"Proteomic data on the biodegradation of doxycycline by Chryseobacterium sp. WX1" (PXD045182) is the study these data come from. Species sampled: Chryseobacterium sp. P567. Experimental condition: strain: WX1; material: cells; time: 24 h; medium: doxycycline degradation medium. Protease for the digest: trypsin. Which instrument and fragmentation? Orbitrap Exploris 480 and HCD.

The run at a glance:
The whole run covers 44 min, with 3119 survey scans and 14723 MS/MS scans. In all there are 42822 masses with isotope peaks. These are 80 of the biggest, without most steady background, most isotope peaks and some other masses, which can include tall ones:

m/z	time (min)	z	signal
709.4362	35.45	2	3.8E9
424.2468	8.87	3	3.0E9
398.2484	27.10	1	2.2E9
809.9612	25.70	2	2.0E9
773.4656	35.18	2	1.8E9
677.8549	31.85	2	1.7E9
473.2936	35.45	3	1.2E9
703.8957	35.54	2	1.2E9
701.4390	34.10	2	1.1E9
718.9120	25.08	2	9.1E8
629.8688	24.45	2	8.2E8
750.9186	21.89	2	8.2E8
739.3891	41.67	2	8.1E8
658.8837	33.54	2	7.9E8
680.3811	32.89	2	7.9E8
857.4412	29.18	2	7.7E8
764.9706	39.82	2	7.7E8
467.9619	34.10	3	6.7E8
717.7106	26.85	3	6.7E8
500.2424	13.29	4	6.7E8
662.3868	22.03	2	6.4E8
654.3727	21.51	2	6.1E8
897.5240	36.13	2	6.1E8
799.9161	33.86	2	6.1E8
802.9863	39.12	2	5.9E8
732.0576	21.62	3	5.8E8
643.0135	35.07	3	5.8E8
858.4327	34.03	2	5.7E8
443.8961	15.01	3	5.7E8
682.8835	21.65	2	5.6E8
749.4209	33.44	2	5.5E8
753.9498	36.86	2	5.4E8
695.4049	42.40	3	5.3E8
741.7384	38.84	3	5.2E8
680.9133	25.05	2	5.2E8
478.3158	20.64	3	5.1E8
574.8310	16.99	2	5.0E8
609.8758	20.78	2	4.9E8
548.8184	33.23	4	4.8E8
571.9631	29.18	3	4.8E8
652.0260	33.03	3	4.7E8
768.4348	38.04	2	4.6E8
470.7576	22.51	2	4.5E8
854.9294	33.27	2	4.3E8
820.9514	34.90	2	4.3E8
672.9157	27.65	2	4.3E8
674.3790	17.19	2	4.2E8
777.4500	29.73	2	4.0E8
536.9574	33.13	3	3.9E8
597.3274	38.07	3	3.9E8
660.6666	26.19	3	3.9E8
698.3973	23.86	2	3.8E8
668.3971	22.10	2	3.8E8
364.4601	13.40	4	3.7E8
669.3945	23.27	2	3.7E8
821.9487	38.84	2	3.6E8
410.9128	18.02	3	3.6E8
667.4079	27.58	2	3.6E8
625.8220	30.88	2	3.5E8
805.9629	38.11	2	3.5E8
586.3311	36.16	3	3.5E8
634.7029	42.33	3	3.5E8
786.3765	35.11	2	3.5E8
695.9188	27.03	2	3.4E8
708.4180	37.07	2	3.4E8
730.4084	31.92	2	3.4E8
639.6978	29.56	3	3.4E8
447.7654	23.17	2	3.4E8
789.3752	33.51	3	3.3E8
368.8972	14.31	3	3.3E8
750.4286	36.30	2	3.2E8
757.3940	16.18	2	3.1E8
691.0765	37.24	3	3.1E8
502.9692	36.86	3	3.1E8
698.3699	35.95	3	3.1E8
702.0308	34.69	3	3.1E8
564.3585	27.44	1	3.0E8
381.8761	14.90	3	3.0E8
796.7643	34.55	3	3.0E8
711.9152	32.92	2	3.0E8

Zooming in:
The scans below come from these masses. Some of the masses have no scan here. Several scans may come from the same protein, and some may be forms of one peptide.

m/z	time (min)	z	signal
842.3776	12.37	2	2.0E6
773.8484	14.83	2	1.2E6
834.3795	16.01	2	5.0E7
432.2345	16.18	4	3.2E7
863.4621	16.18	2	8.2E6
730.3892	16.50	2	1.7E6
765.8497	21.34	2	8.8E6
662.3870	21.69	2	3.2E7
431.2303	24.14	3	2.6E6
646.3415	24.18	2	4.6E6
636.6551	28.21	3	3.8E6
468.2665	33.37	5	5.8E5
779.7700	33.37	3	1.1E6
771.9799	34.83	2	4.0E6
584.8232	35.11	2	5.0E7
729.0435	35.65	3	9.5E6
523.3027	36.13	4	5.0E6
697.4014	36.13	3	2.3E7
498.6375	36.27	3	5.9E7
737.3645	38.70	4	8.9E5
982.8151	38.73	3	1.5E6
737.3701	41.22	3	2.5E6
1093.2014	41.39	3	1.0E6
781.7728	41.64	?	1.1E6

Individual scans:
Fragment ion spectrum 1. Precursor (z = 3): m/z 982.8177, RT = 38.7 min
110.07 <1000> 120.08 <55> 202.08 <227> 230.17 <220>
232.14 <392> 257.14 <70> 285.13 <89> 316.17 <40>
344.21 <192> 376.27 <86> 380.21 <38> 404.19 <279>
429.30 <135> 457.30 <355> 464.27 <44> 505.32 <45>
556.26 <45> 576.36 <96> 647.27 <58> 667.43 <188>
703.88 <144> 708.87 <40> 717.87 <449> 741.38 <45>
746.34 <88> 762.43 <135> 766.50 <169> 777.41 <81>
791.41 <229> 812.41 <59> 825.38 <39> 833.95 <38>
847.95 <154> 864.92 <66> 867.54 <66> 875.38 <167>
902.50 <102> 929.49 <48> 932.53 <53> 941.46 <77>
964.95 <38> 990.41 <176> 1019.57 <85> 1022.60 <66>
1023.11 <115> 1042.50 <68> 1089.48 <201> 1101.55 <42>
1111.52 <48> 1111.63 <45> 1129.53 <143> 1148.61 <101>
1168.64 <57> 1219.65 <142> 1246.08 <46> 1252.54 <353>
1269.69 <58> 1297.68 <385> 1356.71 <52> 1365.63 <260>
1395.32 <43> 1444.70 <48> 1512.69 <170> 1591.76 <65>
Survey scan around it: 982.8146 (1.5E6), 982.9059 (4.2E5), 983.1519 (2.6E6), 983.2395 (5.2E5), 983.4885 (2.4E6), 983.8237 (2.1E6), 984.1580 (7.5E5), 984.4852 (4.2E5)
Plausible peptides:
#1 (tmt)-NIPLVTDEGEHFLYVDEVQDGDGR: 99%
Source protein: Type VI secretion system baseplate subunit TssF (EU348_02690, A0A411DIB3, Chryseobacterium indologenes)
Assignments:
ion	m/z
H immonium	110.07
F immonium	120.08
tag ion	230.17
y_2	232.14
int. HF-CO	257.14
int. HF	285.13
b_1	344.21
y_4	404.19
a_2	429.30
b_2	457.30
y_6	647.27
b_4	667.43
b_11-H2O^2	708.87
b_11^2	717.87
y_7	746.34
b_5	766.50
b_12^2	791.41
y_14^2	825.38
b_13^2	847.95
b_6	867.54
y_8	875.38
b_14^2	929.49
y_9	990.41
y_10	1089.48
b_9	1168.64
y_11	1252.54
a_10	1269.69
b_10	1297.68
y_12	1365.63
y_13	1512.69

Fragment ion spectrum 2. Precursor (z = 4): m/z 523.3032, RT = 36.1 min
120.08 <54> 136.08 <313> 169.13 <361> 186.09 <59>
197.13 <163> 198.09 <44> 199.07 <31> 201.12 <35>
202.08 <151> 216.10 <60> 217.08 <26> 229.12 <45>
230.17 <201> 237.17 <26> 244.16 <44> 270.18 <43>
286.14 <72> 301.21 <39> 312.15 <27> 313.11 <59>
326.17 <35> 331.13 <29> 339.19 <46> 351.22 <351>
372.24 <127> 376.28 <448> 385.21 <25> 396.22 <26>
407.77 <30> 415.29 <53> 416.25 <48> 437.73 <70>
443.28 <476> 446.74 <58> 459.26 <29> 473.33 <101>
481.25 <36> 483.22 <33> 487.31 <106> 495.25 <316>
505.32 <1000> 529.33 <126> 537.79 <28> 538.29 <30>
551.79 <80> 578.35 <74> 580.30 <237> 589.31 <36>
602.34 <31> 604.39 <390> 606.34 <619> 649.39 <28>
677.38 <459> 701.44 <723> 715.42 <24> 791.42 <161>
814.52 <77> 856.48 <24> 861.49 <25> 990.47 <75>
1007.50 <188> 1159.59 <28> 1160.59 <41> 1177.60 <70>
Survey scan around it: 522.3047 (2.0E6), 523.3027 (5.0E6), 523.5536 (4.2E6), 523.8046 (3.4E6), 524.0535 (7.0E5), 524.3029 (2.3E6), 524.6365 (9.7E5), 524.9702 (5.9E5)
Plausible peptides:
#1 (tmt)-AAAYANTDLGVLPVEK(tmt): 99%
Source protein: Fumarate hydratase class II (fumC, A0A411DP64, Chryseobacterium indologenes)
Assignments:
ion	m/z
Y immonium	136.08
int. PV-CO	169.13
int. AN	186.09
int. PV	197.13
int. NT-H2O	198.09
int. TD-H2O	199.07
int. DL-CO	201.12
int. NT	216.10
int. TD	217.08
int. DL	229.12
tag ion	230.17
y_2-H2O^2	244.16
int. LGV	270.18
int. DLG	286.14
b_1	301.21
int. NTD-H2O	313.11
int. PVE	326.17
int. NTD	331.13
y_4^2	351.22
b_2	372.24
y_1	376.28
int. DLGV	385.21
y_5^2	407.77
a_3	415.29
b_3	443.28
y_2-H2O	487.31
y_2	505.32
a_4	578.35
y_3	604.39
b_4	606.34
a_5	649.39
b_5	677.38
y_4	701.44
b_6	791.42
y_5	814.52
b_8-NH3	990.47
b_8	1007.50
b_10-H2O	1159.59
b_10	1177.60

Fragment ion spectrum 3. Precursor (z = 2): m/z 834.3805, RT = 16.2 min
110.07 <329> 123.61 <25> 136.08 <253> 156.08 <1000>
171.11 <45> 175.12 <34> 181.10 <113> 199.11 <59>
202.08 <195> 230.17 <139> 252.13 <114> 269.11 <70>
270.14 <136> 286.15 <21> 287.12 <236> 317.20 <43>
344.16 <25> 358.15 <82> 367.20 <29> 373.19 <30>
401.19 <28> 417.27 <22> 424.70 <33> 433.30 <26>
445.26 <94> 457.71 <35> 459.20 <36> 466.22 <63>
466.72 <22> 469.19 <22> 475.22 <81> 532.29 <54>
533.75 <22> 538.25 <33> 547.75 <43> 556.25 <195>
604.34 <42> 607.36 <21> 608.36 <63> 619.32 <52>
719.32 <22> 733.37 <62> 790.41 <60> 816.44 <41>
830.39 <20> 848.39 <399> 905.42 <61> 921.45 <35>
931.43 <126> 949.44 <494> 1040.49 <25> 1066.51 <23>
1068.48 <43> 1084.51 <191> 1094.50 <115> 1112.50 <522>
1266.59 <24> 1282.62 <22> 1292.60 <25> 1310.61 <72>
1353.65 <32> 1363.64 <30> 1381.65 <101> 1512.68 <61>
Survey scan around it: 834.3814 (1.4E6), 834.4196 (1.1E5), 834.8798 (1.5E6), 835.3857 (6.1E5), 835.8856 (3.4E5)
Plausible peptides:
#1 (tmt)-SQSSNDTYPTAMH: 99%
Source protein: Fumarate hydratase class II (fumC, A0A411DP64, Chryseobacterium indologenes)
Assignments:
ion	m/z
H immonium	110.07
Y immonium	136.08
y_1	156.08
int. PT-CO	171.11
int. PT-H2O	181.10
int. PT	199.11
tag ion	230.17
int. PTA-H2O	252.13
y_2-H2O	269.11
int. PTA	270.14
y_2	287.12
b_1	317.20
y_3	358.15
int. PTAM	401.19
a_2	417.27
b_2	445.26
y_4	459.20
b_3	532.29
y_5-H2O	538.25
y_5	556.25
b_4	619.32
y_6	719.32
b_5	733.37
b_6-H2O	830.39
b_6	848.39
a_7	921.45
b_7-H2O	931.43
b_7	949.44
a_8	1084.51
b_8-H2O	1094.50
b_8	1112.50
a_10	1282.62
b_10-H2O	1292.60
b_10	1310.61
a_11	1353.65
b_11-H2O	1363.64
b_11	1381.65
b_12	1512.68

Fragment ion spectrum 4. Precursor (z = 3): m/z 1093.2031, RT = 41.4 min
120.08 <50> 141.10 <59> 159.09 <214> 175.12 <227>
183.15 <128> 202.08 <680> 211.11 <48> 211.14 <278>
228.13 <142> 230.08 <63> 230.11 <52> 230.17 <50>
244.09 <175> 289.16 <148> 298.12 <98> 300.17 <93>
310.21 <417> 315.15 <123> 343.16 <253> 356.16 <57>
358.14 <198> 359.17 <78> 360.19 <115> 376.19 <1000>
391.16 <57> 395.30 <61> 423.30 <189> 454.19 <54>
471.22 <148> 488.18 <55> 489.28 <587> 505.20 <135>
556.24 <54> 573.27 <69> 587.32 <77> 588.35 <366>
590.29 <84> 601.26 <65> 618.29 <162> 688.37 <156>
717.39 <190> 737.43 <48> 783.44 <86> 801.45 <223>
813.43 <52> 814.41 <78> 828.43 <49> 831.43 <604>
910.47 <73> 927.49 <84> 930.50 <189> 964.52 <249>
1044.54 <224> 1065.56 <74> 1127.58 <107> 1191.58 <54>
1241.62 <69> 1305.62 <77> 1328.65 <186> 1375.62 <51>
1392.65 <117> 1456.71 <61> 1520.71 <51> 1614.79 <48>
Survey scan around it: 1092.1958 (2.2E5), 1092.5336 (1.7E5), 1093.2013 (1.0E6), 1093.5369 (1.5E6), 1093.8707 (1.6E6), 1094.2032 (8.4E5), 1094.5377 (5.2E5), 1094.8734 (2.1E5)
Plausible peptides:
#1 LNDQFPLVIWQTGSGTQSNM(ox)NVNEVISNR: 99%
Source protein: Fumarate hydratase class II (fumC, A0A411DP64, Chryseobacterium indologenes)
Assignments:
ion	m/z
F immonium	120.08
W immonium	159.09
y_1	175.12
int. PL-CO	183.15
b_2-NH3	211.11
int. PL	211.14
b_2	228.13
int. ND	230.08
int. QT	230.11
int. DQ	244.09
y_2	289.16
int. IW	300.17
int. PLV	310.21
int. WQ	315.15
b_3	343.16
int. NDQ	358.14
y_3-NH3	359.17
y_3	376.19
int. DQF	391.16
int. PLVI	423.30
b_4-NH3	454.19
b_4	471.22
y_4	489.28
int. NDQF	505.20
y_5	588.35
a_5	590.29
b_5-NH3	601.26
b_5	618.29
y_6	717.39
int. PLVIWQ	737.43
y_7-H2O	813.43
y_7-NH3	814.41
b_7	828.43
y_7	831.43
b_8-NH3	910.47
b_8	927.49
y_8	930.50
y_9	1044.54
y_10-CH4SO	1127.58
y_10	1191.58
y_11-CH4SO	1241.62
y_11	1305.62
y_12-CH4SO	1328.65
y_12-NH3	1375.62
y_12	1392.65
y_13-CH4SO	1456.71
y_13	1520.71
y_15-CH4SO	1614.79

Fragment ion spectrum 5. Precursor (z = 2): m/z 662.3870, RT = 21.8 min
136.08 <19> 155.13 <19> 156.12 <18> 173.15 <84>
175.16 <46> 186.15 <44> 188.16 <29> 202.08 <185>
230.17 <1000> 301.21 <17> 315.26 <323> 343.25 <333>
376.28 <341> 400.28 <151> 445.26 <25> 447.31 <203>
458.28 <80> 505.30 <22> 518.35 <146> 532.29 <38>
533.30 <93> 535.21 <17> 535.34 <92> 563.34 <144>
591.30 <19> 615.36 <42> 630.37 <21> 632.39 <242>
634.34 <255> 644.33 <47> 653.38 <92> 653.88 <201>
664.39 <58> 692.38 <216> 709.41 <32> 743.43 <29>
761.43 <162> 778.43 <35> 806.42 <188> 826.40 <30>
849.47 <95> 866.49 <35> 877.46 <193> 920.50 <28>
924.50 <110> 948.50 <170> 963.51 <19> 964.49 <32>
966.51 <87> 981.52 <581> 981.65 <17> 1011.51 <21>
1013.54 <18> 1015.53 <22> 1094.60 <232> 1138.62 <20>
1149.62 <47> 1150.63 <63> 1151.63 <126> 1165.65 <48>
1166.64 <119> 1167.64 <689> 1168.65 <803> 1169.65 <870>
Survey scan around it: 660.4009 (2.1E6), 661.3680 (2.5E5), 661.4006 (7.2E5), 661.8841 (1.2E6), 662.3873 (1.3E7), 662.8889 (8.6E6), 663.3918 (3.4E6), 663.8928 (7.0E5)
Plausible peptides:
#1 (tmt)-IGYENAAK(tmt): 99%
Source protein: Fumarate hydratase class II (fumC, A0A411DP64, Chryseobacterium indologenes)
Assignments:
ion	m/z
Y immonium	136.08
tag ion	230.17
a_1	315.26
b_1	343.25
y_1	376.28
b_2	400.28
y_2	447.31
y_3	518.35
a_3	535.34
b_3	563.34
y_4-NH3	615.36
y_4	632.39
prec-H2O^2	653.38
prec-NH3^2	653.88
a_4	664.39
b_4	692.38
y_5-H2O	743.43
y_5	761.43
a_5	778.43
b_5	806.42
a_6	849.47
b_6	877.46
a_7	920.50
y_6	924.50
b_7	948.50
y_7-H2O	963.51
y_7-NH3	964.49
y_7	981.52

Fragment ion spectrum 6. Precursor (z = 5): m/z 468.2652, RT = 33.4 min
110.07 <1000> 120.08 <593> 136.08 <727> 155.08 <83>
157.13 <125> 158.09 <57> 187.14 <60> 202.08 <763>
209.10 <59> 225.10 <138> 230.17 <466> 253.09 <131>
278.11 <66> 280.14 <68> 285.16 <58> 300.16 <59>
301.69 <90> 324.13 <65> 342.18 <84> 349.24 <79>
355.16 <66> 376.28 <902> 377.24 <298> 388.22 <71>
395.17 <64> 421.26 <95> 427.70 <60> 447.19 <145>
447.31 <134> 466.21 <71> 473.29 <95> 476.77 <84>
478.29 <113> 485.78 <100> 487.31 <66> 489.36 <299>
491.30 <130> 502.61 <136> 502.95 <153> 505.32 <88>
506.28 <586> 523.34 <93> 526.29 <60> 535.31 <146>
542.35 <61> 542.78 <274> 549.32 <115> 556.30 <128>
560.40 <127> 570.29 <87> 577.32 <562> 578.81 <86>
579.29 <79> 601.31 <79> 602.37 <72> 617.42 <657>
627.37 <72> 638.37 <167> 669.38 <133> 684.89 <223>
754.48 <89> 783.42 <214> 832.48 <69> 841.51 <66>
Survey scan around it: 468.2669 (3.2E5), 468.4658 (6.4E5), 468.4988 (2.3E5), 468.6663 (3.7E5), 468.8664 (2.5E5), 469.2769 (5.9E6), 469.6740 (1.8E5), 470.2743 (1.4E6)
Plausible peptides:
#1 (tmt)-FEALAAHDAIVESHGALK(tmt): 99%
Source protein: Fumarate hydratase class II (fumC, A0A411DP64, Chryseobacterium indologenes)
Assignments:
ion	m/z
H immonium	110.07
F immonium	120.08
int. AH	209.10
int. SH	225.10
tag ion	230.17
int. HD	253.09
int. AAH	280.14
int. DAI	300.16
int. AHD	324.13
a_1	349.24
y_1	376.28
b_1	377.24
int. AAHD	395.17
y_6^2	421.26
y_7-H2O^2	476.77
a_2	478.29
y_7^2	485.78
y_2	489.36
y_12^3	502.61
y_12^3 13C	502.95
b_2	506.28
y_13^3	526.29
y_8^2	535.31
b_8^2	542.78
a_3	549.32
y_3	560.40
b_3	577.32
y_4	617.42
y_10^2	627.37
y_11^2	684.89
y_5	754.48
b_6	832.48
y_6	841.51

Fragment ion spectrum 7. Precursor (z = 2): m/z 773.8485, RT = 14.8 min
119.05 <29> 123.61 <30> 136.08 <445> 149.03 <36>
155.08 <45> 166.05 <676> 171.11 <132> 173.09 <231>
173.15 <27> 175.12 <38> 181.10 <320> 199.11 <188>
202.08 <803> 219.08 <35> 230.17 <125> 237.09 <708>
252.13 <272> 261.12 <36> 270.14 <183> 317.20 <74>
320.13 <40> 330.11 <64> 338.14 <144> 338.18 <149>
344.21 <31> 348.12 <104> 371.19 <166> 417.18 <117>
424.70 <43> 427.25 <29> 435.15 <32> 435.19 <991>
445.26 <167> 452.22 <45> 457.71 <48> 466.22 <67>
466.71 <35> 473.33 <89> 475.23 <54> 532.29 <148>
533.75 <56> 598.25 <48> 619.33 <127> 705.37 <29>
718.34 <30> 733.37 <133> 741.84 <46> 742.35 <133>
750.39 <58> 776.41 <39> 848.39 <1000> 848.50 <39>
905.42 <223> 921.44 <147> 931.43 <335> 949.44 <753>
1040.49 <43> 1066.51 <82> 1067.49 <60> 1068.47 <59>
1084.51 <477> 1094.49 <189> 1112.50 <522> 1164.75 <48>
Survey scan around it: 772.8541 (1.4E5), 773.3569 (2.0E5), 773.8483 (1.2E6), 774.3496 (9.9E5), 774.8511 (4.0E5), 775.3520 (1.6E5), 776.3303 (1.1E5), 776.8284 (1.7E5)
Relative to scan 3, this peptide measures about 121.06 Da lighter. The peaks in common include scan 3's b_1, b_2, b_3, b_4, b_5, b_6, b_7 and b_8. Shifted by that mass: scan 3's y_2 to 166.05 (y_1 here), y_3 to 237.09 (y_2 here), y_4 to 338.14 (y_3 here), y_5 to 435.19 (y_4 here), y_6 to 598.25 (y_5 here).
Plausible peptides:
#1 (tmt)-SQSSNDTYPTAM(ox): 99%
Source protein: Fumarate hydratase class II (fumC, A0A411DP64, Chryseobacterium indologenes)
Assignments:
ion	m/z
Y immonium	136.08
y_1	166.05
int. PT-CO	171.11
y_2-CH4SO	173.09
int. PT-H2O	181.10
int. PT	199.11
y_2-H2O	219.08
tag ion	230.17
y_2	237.09
int. PTA-H2O	252.13
int. YP	261.12
int. PTA	270.14
b_1	317.20
y_3-H2O	320.13
y_3	338.14
y_4-CH4SO	371.19
y_4-H2O	417.18
b_2-H2O	427.25
y_4	435.19
b_2	445.26
b_3	532.29
y_5	598.25
b_4	619.33
a_5	705.37
b_5	733.37
prec-CH4SO^2	741.84
b_6	848.39
a_7	921.44
b_7-H2O	931.43
b_7	949.44
a_8	1084.51
b_8-H2O	1094.49
b_8	1112.50

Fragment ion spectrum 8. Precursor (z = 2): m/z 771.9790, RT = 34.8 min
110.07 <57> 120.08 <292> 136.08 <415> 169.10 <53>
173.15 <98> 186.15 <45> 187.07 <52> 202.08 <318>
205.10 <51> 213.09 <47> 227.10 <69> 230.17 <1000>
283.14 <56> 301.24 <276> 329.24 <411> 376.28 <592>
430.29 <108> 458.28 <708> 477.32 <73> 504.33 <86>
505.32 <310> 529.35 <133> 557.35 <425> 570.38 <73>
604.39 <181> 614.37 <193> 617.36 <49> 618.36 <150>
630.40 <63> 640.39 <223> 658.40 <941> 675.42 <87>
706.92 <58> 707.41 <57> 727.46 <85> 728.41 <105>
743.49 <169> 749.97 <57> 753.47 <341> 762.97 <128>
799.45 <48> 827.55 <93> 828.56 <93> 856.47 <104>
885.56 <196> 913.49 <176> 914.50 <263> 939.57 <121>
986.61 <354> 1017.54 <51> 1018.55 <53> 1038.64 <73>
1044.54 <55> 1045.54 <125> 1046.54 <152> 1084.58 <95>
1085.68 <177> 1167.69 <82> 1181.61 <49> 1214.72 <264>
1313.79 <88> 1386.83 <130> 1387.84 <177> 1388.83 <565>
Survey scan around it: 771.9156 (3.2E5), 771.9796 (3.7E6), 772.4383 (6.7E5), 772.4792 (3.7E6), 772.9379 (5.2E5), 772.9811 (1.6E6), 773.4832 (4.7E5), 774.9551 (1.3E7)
Plausible peptides:
#1 (tmt)-VEVTIPAVEK(tmt): 99%
Source protein: Fumarate hydratase class II (fumC, A0A411DP64, Chryseobacterium indologenes)
Assignments:
ion	m/z
int. PA	169.10
tag ion	230.17
a_1	301.24
b_1	329.24
y_1	376.28
a_2	430.29
b_2	458.28
y_2	505.32
a_3	529.35
b_3	557.35
y_3	604.39
a_4	630.40
b_4-H2O	640.39
b_4	658.40
y_4	675.42
b_5-H2O	753.47
prec-H2O^2	762.97
y_6	885.56
b_7	939.57
y_7	986.61
b_8	1038.64
y_8	1085.68
b_9	1167.69
y_9	1214.72

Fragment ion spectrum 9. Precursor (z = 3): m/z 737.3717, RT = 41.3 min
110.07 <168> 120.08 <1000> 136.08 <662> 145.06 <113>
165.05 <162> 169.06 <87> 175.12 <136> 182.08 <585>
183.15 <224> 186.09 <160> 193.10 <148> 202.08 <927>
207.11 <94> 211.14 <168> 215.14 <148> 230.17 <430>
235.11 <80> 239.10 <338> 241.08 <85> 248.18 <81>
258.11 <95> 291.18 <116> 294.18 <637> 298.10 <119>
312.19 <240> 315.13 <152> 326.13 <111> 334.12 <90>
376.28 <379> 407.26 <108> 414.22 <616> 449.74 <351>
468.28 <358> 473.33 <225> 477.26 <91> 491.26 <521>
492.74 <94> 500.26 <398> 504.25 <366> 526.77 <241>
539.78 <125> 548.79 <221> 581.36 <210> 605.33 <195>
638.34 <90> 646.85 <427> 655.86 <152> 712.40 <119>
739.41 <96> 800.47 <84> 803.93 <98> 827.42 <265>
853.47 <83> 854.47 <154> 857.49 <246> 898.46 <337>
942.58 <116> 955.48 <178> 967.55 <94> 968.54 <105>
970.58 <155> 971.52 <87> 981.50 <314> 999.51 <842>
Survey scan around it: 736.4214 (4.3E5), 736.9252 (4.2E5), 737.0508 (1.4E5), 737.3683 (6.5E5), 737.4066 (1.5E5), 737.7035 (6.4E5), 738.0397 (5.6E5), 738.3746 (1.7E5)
Plausible peptides:
#1 (tmt)-THLMDATPLTLGQEFSGY: 99%
Source protein: Fumarate hydratase class II (fumC, A0A411DP64, Chryseobacterium indologenes)
Assignments:
ion	m/z
H immonium	110.07
F immonium	120.08
Y immonium	136.08
int. SG	145.06
y_1	182.08
int. PL-CO	183.15
int. GQ	186.09
int. FS-CO	207.11
int. PL	211.14
int. LT	215.14
tag ion	230.17
int. FS	235.11
y_2	239.10
int. QE	258.11
b_3^2	291.18
int. TPL-H2O	294.18
int. TPL	312.19
int. GQE	315.13
y_3	326.13
b_5^2	414.22
b_6^2	449.74
b_2	468.28
b_7-H2O^2	491.26
b_7^2	500.26
b_8-H2O^2	539.78
b_8^2	548.79
b_3	581.36
b_9^2	605.33
b_10-H2O^2	646.85
b_10^2	655.86
b_4	712.40
b_6	898.46
a_7	971.52
b_7-H2O	981.50
b_7	999.51

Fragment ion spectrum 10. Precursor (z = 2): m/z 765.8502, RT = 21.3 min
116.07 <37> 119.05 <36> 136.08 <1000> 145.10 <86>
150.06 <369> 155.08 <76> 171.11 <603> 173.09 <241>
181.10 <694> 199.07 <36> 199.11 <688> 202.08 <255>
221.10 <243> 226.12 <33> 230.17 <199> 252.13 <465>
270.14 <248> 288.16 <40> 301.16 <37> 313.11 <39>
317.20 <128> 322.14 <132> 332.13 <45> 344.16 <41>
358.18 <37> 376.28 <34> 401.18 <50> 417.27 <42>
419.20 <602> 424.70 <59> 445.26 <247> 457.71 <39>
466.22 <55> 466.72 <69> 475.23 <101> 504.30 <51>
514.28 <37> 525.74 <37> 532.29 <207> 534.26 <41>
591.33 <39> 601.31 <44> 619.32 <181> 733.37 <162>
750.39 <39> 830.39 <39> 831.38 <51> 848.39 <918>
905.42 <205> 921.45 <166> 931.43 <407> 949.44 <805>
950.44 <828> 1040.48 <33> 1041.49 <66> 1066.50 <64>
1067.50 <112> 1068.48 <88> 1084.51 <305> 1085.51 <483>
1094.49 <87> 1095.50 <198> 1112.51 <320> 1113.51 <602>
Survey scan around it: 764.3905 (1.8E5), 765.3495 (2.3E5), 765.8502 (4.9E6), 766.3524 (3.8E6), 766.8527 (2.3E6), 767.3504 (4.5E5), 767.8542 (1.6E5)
Compared with scan 7, the neutral mass is about 16.00 Da lighter. Recurring here: scan 7's b_1, b_2, b_3, b_4, b_5, b_6, b_7 and b_8. Moved by the same mass: scan 7's y_1 to 150.06, y_2 to 221.10, y_3 to 322.14, y_4 to 419.20.
Plausible peptides:
#1 (tmt)-SQSSNDTYPTAM: 99%
Source protein: Fumarate hydratase class II (fumC, A0A411DP64, Chryseobacterium indologenes)
Assignments:
ion	m/z
Y immonium	136.08
int. TA-CO	145.10
y_1	150.06
int. TA-H2O	155.08
int. PT-CO	171.11
int. TA	173.09
int. PT-H2O	181.10
int. PT	199.11
y_2	221.10
tag ion	230.17
int. PTA-H2O	252.13
int. PTA	270.14
b_1	317.20
y_3	322.14
y_4-H2O	401.18
a_2	417.27
y_4	419.20
b_2	445.26
a_3	504.30
b_3-H2O	514.28
b_3	532.29
a_4	591.33
b_4-H2O	601.31
b_4	619.32
b_5	733.37
b_6-H2O	830.39
b_6	848.39
a_7	921.45
b_7-H2O	931.43
b_7	949.44
b_7 13C	950.44
a_8	1084.51
b_8-H2O	1094.49
b_8	1112.51

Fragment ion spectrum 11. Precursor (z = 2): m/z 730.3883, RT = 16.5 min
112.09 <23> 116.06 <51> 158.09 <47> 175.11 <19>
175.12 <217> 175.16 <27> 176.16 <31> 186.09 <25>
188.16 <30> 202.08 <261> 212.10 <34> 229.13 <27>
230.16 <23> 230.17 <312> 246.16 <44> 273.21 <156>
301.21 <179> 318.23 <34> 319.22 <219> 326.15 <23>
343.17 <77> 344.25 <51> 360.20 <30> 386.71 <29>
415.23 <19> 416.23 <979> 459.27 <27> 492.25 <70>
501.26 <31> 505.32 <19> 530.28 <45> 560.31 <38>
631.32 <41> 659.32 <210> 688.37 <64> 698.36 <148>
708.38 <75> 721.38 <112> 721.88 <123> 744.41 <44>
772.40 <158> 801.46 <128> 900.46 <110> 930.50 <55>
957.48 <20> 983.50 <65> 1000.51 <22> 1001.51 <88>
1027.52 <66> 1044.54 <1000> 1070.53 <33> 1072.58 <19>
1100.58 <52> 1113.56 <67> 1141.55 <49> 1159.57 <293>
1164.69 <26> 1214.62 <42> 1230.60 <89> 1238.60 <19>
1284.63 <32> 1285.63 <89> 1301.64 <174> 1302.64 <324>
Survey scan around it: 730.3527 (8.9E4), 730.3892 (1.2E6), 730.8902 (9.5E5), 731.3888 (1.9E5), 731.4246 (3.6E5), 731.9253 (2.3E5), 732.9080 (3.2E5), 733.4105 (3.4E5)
Plausible peptides:
#1 (tmt)-AN(deam)NEIQTVNAR: 99%
Source protein: Type VI secretion system baseplate subunit TssF (EU348_02690, A0A411DIB3, Chryseobacterium indologenes)
Assignments:
ion	m/z
R-NH3 immonium	112.09
y_1-NH3	158.09
y_1	175.12
int. NA	186.09
y_2-NH3	229.13
tag ion	230.17
y_2	246.16
a_1	273.21
b_1	301.21
y_3-NH3	343.17
y_3	360.20
b_2	416.23
y_4	459.27
b_3	530.28
y_5	560.31
a_4	631.32
b_4	659.32
y_6	688.37
prec-H2O^2	721.38
prec-NH3^2	721.88
a_5	744.41
b_5	772.40
y_7	801.46
b_6	900.46
y_8	930.50
b_7-H2O	983.50
b_7	1001.51
y_9-NH3	1027.52
y_9	1044.54
a_8	1072.58
b_8	1100.58
y_10-H2O	1141.55
y_10	1159.57
b_9	1214.62

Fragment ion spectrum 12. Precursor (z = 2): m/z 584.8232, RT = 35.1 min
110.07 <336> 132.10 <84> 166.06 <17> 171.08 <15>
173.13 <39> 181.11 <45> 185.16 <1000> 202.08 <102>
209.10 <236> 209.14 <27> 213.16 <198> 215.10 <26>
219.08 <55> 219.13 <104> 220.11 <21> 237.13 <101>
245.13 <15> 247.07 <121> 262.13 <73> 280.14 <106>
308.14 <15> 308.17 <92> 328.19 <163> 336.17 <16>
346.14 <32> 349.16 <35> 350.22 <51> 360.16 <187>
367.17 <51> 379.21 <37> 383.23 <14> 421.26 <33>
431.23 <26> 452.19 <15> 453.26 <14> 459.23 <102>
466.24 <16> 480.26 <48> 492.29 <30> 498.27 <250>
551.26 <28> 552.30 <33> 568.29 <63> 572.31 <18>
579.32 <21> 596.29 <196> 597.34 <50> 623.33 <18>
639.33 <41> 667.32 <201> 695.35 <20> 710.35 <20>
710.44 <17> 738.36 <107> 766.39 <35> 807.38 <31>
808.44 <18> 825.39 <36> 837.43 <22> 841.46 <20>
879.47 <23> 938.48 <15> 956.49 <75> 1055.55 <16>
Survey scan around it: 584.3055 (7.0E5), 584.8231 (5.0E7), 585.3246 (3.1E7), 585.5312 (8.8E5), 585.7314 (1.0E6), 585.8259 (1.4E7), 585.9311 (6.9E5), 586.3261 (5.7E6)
Plausible peptides:
#1 LVDMLVHAASL: 99%
Source protein: Glyceraldehyde-3-phosphate dehydrogenase (gap, A0A411DKE2, Chryseobacterium indologenes)
Assignments:
ion	m/z
H immonium	110.07
y_1	132.10
int. HA-CO	181.11
a_2	185.16
int. HA	209.10
int. VH-CO	209.14
b_2	213.16
int. VD	215.10
int. DM-CO	219.08
y_2	219.13
int. VH	237.13
int. ML	245.13
int. DM	247.07
int. HAA	280.14
int. VHA	308.17
b_3	328.19
int. VDM	346.14
int. LVH	350.22
int. DML	360.16
int. HAAS	367.17
int. VHAA	379.21
int. LVHA	421.26
b_8-H2O^2	431.23
b_4	459.23
y_5-H2O	480.26
y_5	498.27
b_5	572.31
y_6-H2O	579.32
y_6	597.34
b_7	808.44
y_8	841.46
b_8	879.47
y_9-H2O	938.48
y_9	956.49
y_10	1055.55

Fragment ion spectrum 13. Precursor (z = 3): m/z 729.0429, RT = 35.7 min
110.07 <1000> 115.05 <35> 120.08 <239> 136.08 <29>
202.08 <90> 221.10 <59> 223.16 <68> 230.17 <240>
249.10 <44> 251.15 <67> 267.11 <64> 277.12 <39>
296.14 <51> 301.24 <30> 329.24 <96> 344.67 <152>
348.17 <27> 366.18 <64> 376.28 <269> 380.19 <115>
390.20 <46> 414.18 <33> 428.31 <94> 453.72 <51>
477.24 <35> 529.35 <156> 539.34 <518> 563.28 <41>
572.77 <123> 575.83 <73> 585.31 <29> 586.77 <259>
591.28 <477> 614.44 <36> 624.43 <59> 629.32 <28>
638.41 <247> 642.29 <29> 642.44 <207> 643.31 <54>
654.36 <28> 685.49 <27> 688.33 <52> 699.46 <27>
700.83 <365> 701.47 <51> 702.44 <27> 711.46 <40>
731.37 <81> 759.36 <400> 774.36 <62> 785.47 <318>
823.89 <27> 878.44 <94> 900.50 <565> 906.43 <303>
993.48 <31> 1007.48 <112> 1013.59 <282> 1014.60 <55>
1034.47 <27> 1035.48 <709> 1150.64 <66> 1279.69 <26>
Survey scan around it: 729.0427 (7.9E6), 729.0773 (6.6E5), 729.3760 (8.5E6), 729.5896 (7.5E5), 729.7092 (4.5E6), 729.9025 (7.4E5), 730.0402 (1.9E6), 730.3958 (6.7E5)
Plausible peptides:
#1 (tmt)-C(cam)SNPAFEHLDFVYK(tmt): 99%
Source protein: Type VI secretion system baseplate subunit TssF (EU348_02690, A0A411DIB3, Chryseobacterium indologenes)
Assignments:
ion	m/z
H immonium	110.07
F immonium	120.08
Y immonium	136.08
int. HL-CO	223.16
tag ion	230.17
int. EH-H2O	249.10
int. HL	251.15
int. EH	267.11
int. FE	277.12
int. HLD	366.18
y_1	376.28
b_1	390.20
int. FEH	414.18
y_2	539.34
a_3	563.28
y_7^2	575.83
b_8^2	586.77
b_3	591.28
y_3	638.41
b_9^2	643.31
b_4	688.33
b_10^2	700.83
a_5	731.37
b_5	759.36
b_11^2	774.36
y_4	785.47
b_12^2	823.89
a_6	878.44
y_5	900.50
b_6	906.43
a_7	1007.48
y_6	1013.59
b_7	1035.48
y_7	1150.64
y_8	1279.69

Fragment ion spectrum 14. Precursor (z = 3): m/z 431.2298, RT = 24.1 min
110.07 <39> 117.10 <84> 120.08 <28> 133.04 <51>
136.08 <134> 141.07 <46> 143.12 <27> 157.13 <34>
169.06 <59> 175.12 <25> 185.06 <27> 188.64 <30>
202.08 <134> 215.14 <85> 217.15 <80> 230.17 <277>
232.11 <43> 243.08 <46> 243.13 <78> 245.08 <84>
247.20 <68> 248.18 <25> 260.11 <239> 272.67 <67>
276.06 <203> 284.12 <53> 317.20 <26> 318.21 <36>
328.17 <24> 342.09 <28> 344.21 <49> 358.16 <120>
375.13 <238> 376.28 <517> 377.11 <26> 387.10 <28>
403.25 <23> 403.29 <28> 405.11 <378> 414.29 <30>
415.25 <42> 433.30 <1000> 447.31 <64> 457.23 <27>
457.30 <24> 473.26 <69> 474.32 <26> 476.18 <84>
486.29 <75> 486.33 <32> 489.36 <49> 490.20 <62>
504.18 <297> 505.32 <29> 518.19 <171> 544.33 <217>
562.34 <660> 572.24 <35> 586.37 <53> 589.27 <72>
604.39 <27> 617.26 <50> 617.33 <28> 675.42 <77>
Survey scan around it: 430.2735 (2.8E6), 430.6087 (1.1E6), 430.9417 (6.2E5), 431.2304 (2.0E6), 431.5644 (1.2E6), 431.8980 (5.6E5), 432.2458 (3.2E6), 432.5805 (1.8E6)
Plausible peptides:
#1 VC(cam)DEILEGK(tmt): 99%
Source protein: Fumarate hydratase class II (fumC, A0A411DP64, Chryseobacterium indologenes)
Assignments:
ion	m/z
C(cam) immonium	133.04
y_1^2	188.64
int. EI-CO	215.14
y_2^2	217.15
tag ion	230.17
a_2	232.11
int. EI	243.13
int. DE	245.08
b_2	260.11
y_3-H2O^2	272.67
int. C(cam)D	276.06
int. DEI	358.16
b_3	375.13
y_1	376.28
int. C(cam)DE-H2O	387.10
int. C(cam)DE	405.11
y_2	433.30
a_4	476.18
b_4	504.18
int. C(cam)DEI	518.19
y_3-H2O	544.33
y_3	562.34
a_5	589.27
b_5	617.26
y_4	675.42

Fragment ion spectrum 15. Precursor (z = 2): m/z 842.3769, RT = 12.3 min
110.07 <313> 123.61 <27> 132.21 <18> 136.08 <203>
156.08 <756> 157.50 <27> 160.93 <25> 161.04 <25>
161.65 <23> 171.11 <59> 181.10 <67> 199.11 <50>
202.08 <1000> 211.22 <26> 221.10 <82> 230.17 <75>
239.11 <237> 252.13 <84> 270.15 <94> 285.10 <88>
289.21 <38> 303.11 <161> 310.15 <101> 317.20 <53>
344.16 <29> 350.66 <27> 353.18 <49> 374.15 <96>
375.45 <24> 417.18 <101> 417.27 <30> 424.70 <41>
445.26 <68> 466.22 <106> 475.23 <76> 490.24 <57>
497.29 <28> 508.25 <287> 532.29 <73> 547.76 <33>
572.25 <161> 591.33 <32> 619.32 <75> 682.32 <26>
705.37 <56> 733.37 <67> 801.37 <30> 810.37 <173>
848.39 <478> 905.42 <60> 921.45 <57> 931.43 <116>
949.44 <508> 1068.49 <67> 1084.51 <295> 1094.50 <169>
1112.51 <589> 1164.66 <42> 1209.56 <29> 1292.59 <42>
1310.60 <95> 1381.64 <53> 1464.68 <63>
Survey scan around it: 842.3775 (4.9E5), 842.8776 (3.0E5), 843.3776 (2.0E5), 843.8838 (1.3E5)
Against scan 3, the neutral mass is about 15.99 Da heavier. Recurring here: scan 3's b_4, b_5, b_6, b_7, b_8, b_10, b_11 and y_1. Moved by the same mass: that scan's y_2 to 303.11, y_3 to 374.15, y_5 to 572.25.
Plausible peptides:
#1 (tmt)-SQSSNDTYPTAM(ox)H: 99%
Source protein: Fumarate hydratase class II (fumC, A0A411DP64, Chryseobacterium indologenes)
Assignments:
ion	m/z
H immonium	110.07
Y immonium	136.08
y_1	156.08
int. PT-CO	171.11
int. PT-H2O	181.10
int. PT	199.11
tag ion	230.17
y_2-CH4SO	239.11
int. PTA-H2O	252.13
int. PTA	270.15
y_2-H2O	285.10
a_1	289.21
y_2	303.11
y_3-CH4SO	310.15
b_1	317.20
y_3	374.15
int. PTAM(ox)	417.18
a_2	417.27
b_2	445.26
y_5-CH4SO	508.25
b_3	532.29
y_5	572.25
a_4	591.33
b_4	619.32
a_5	705.37
b_5	733.37
b_6	848.39
a_7	921.45
b_7-H2O	931.43
b_7	949.44
a_8	1084.51
b_8-H2O	1094.50
b_8	1112.51
b_9	1209.56
b_10-H2O	1292.59
b_10	1310.60
b_11	1381.64
b_12-CH4SO	1464.68

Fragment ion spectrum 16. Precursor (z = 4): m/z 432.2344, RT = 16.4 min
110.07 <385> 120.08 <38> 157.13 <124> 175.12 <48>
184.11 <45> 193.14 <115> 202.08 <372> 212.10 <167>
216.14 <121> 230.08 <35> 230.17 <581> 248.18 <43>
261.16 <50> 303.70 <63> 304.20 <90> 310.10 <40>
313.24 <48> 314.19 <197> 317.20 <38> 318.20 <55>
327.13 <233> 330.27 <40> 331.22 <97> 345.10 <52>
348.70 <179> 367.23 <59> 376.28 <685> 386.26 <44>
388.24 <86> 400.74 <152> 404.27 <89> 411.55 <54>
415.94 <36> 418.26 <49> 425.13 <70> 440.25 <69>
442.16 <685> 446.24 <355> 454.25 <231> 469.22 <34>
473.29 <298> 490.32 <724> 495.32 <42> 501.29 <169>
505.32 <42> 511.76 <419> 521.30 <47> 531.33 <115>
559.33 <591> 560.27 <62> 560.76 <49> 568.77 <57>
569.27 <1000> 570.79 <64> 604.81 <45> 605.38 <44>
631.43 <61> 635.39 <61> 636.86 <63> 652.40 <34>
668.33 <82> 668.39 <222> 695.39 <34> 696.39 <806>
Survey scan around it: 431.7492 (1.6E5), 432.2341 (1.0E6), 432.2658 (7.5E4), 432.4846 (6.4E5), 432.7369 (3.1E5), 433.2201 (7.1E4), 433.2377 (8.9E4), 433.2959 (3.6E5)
Plausible peptides:
#1 (tmt)-SEIHPNDDVNK(tmt): 99%
Source protein: Fumarate hydratase class II (fumC, A0A411DP64, Chryseobacterium indologenes)
Assignments:
ion	m/z
H immonium	110.07
int. PN-CO	184.11
int. PN	212.10
int. ND	230.08
tag ion	230.17
b_1	317.20
int. PND	327.13
int. NDD	345.10
b_4^2	348.70
y_1	376.28
int. PNDD	442.16
b_2	446.24
b_6^2	454.25
y_2-NH3	473.29
y_2	490.32
b_7^2	511.76
a_3	531.33
b_3	559.33
b_8-H2O^2	560.27
b_8-NH3^2	560.76
b_8^2	569.27
a_4	668.39
b_4	696.39

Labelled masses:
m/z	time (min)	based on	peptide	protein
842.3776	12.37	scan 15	(tmt)-SQSSNDTYPTAM(ox)H	fumC
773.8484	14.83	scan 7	(tmt)-SQSSNDTYPTAM(ox)	fumC
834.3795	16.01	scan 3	(tmt)-SQSSNDTYPTAMH	fumC
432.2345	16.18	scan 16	(tmt)-SEIHPNDDVNK(tmt)	fumC
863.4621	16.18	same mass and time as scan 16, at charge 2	(tmt)-SEIHPNDDVNK(tmt)	fumC
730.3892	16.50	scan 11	(tmt)-AN(deam)NEIQTVNAR	Type VI secretion system baseplate subunit TssF (A0A411DIB3)
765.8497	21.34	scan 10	(tmt)-SQSSNDTYPTAM	fumC
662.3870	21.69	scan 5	(tmt)-IGYENAAK(tmt)	fumC
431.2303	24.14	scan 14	VC(cam)DEILEGK(tmt)	fumC
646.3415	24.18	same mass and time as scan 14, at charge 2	VC(cam)DEILEGK(tmt)	fumC
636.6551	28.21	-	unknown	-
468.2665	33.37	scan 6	(tmt)-FEALAAHDAIVESHGALK(tmt)	fumC
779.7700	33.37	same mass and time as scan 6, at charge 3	(tmt)-FEALAAHDAIVESHGALK(tmt)	fumC
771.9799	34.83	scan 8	(tmt)-VEVTIPAVEK(tmt)	fumC
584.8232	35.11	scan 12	LVDMLVHAASL	gap
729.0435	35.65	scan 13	(tmt)-C(cam)SNPAFEHLDFVYK(tmt)	Type VI secretion system baseplate subunit TssF (A0A411DIB3)
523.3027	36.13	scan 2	(tmt)-AAAYANTDLGVLPVEK(tmt)	fumC
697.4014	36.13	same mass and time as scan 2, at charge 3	(tmt)-AAAYANTDLGVLPVEK(tmt)	fumC
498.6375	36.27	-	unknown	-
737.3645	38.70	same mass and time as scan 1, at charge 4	(tmt)-NIPLVTDEGEHFLYVDEVQDGDGR	Type VI secretion system baseplate subunit TssF (A0A411DIB3)
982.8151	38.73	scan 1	(tmt)-NIPLVTDEGEHFLYVDEVQDGDGR	Type VI secretion system baseplate subunit TssF (A0A411DIB3)
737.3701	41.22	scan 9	(tmt)-THLMDATPLTLGQEFSGY	fumC
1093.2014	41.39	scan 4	LNDQFPLVIWQTGSGTQSNM(ox)NVNEVISNR	fumC
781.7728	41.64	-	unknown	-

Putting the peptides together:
- Scans 1, 11 and 13: 3 peptides of Type VI secretion system baseplate subunit TssF (EU348_02690, A0A411DIB3, Chryseobacterium indologenes). These scans cover residues 51-61, 193-206 and 347-370 of its 627 residues.
- Scans 2, 3, 4, 5, 6, 7, 8, 9, 10, 14, 15 and 16: 10 peptides of Fumarate hydratase class II (fumC, A0A411DP64, Chryseobacterium indologenes). These scans cover residues 54-69, 76-113, 126-149, 157-166, 187-204, 265-282 and 416-423 of its 464 residues.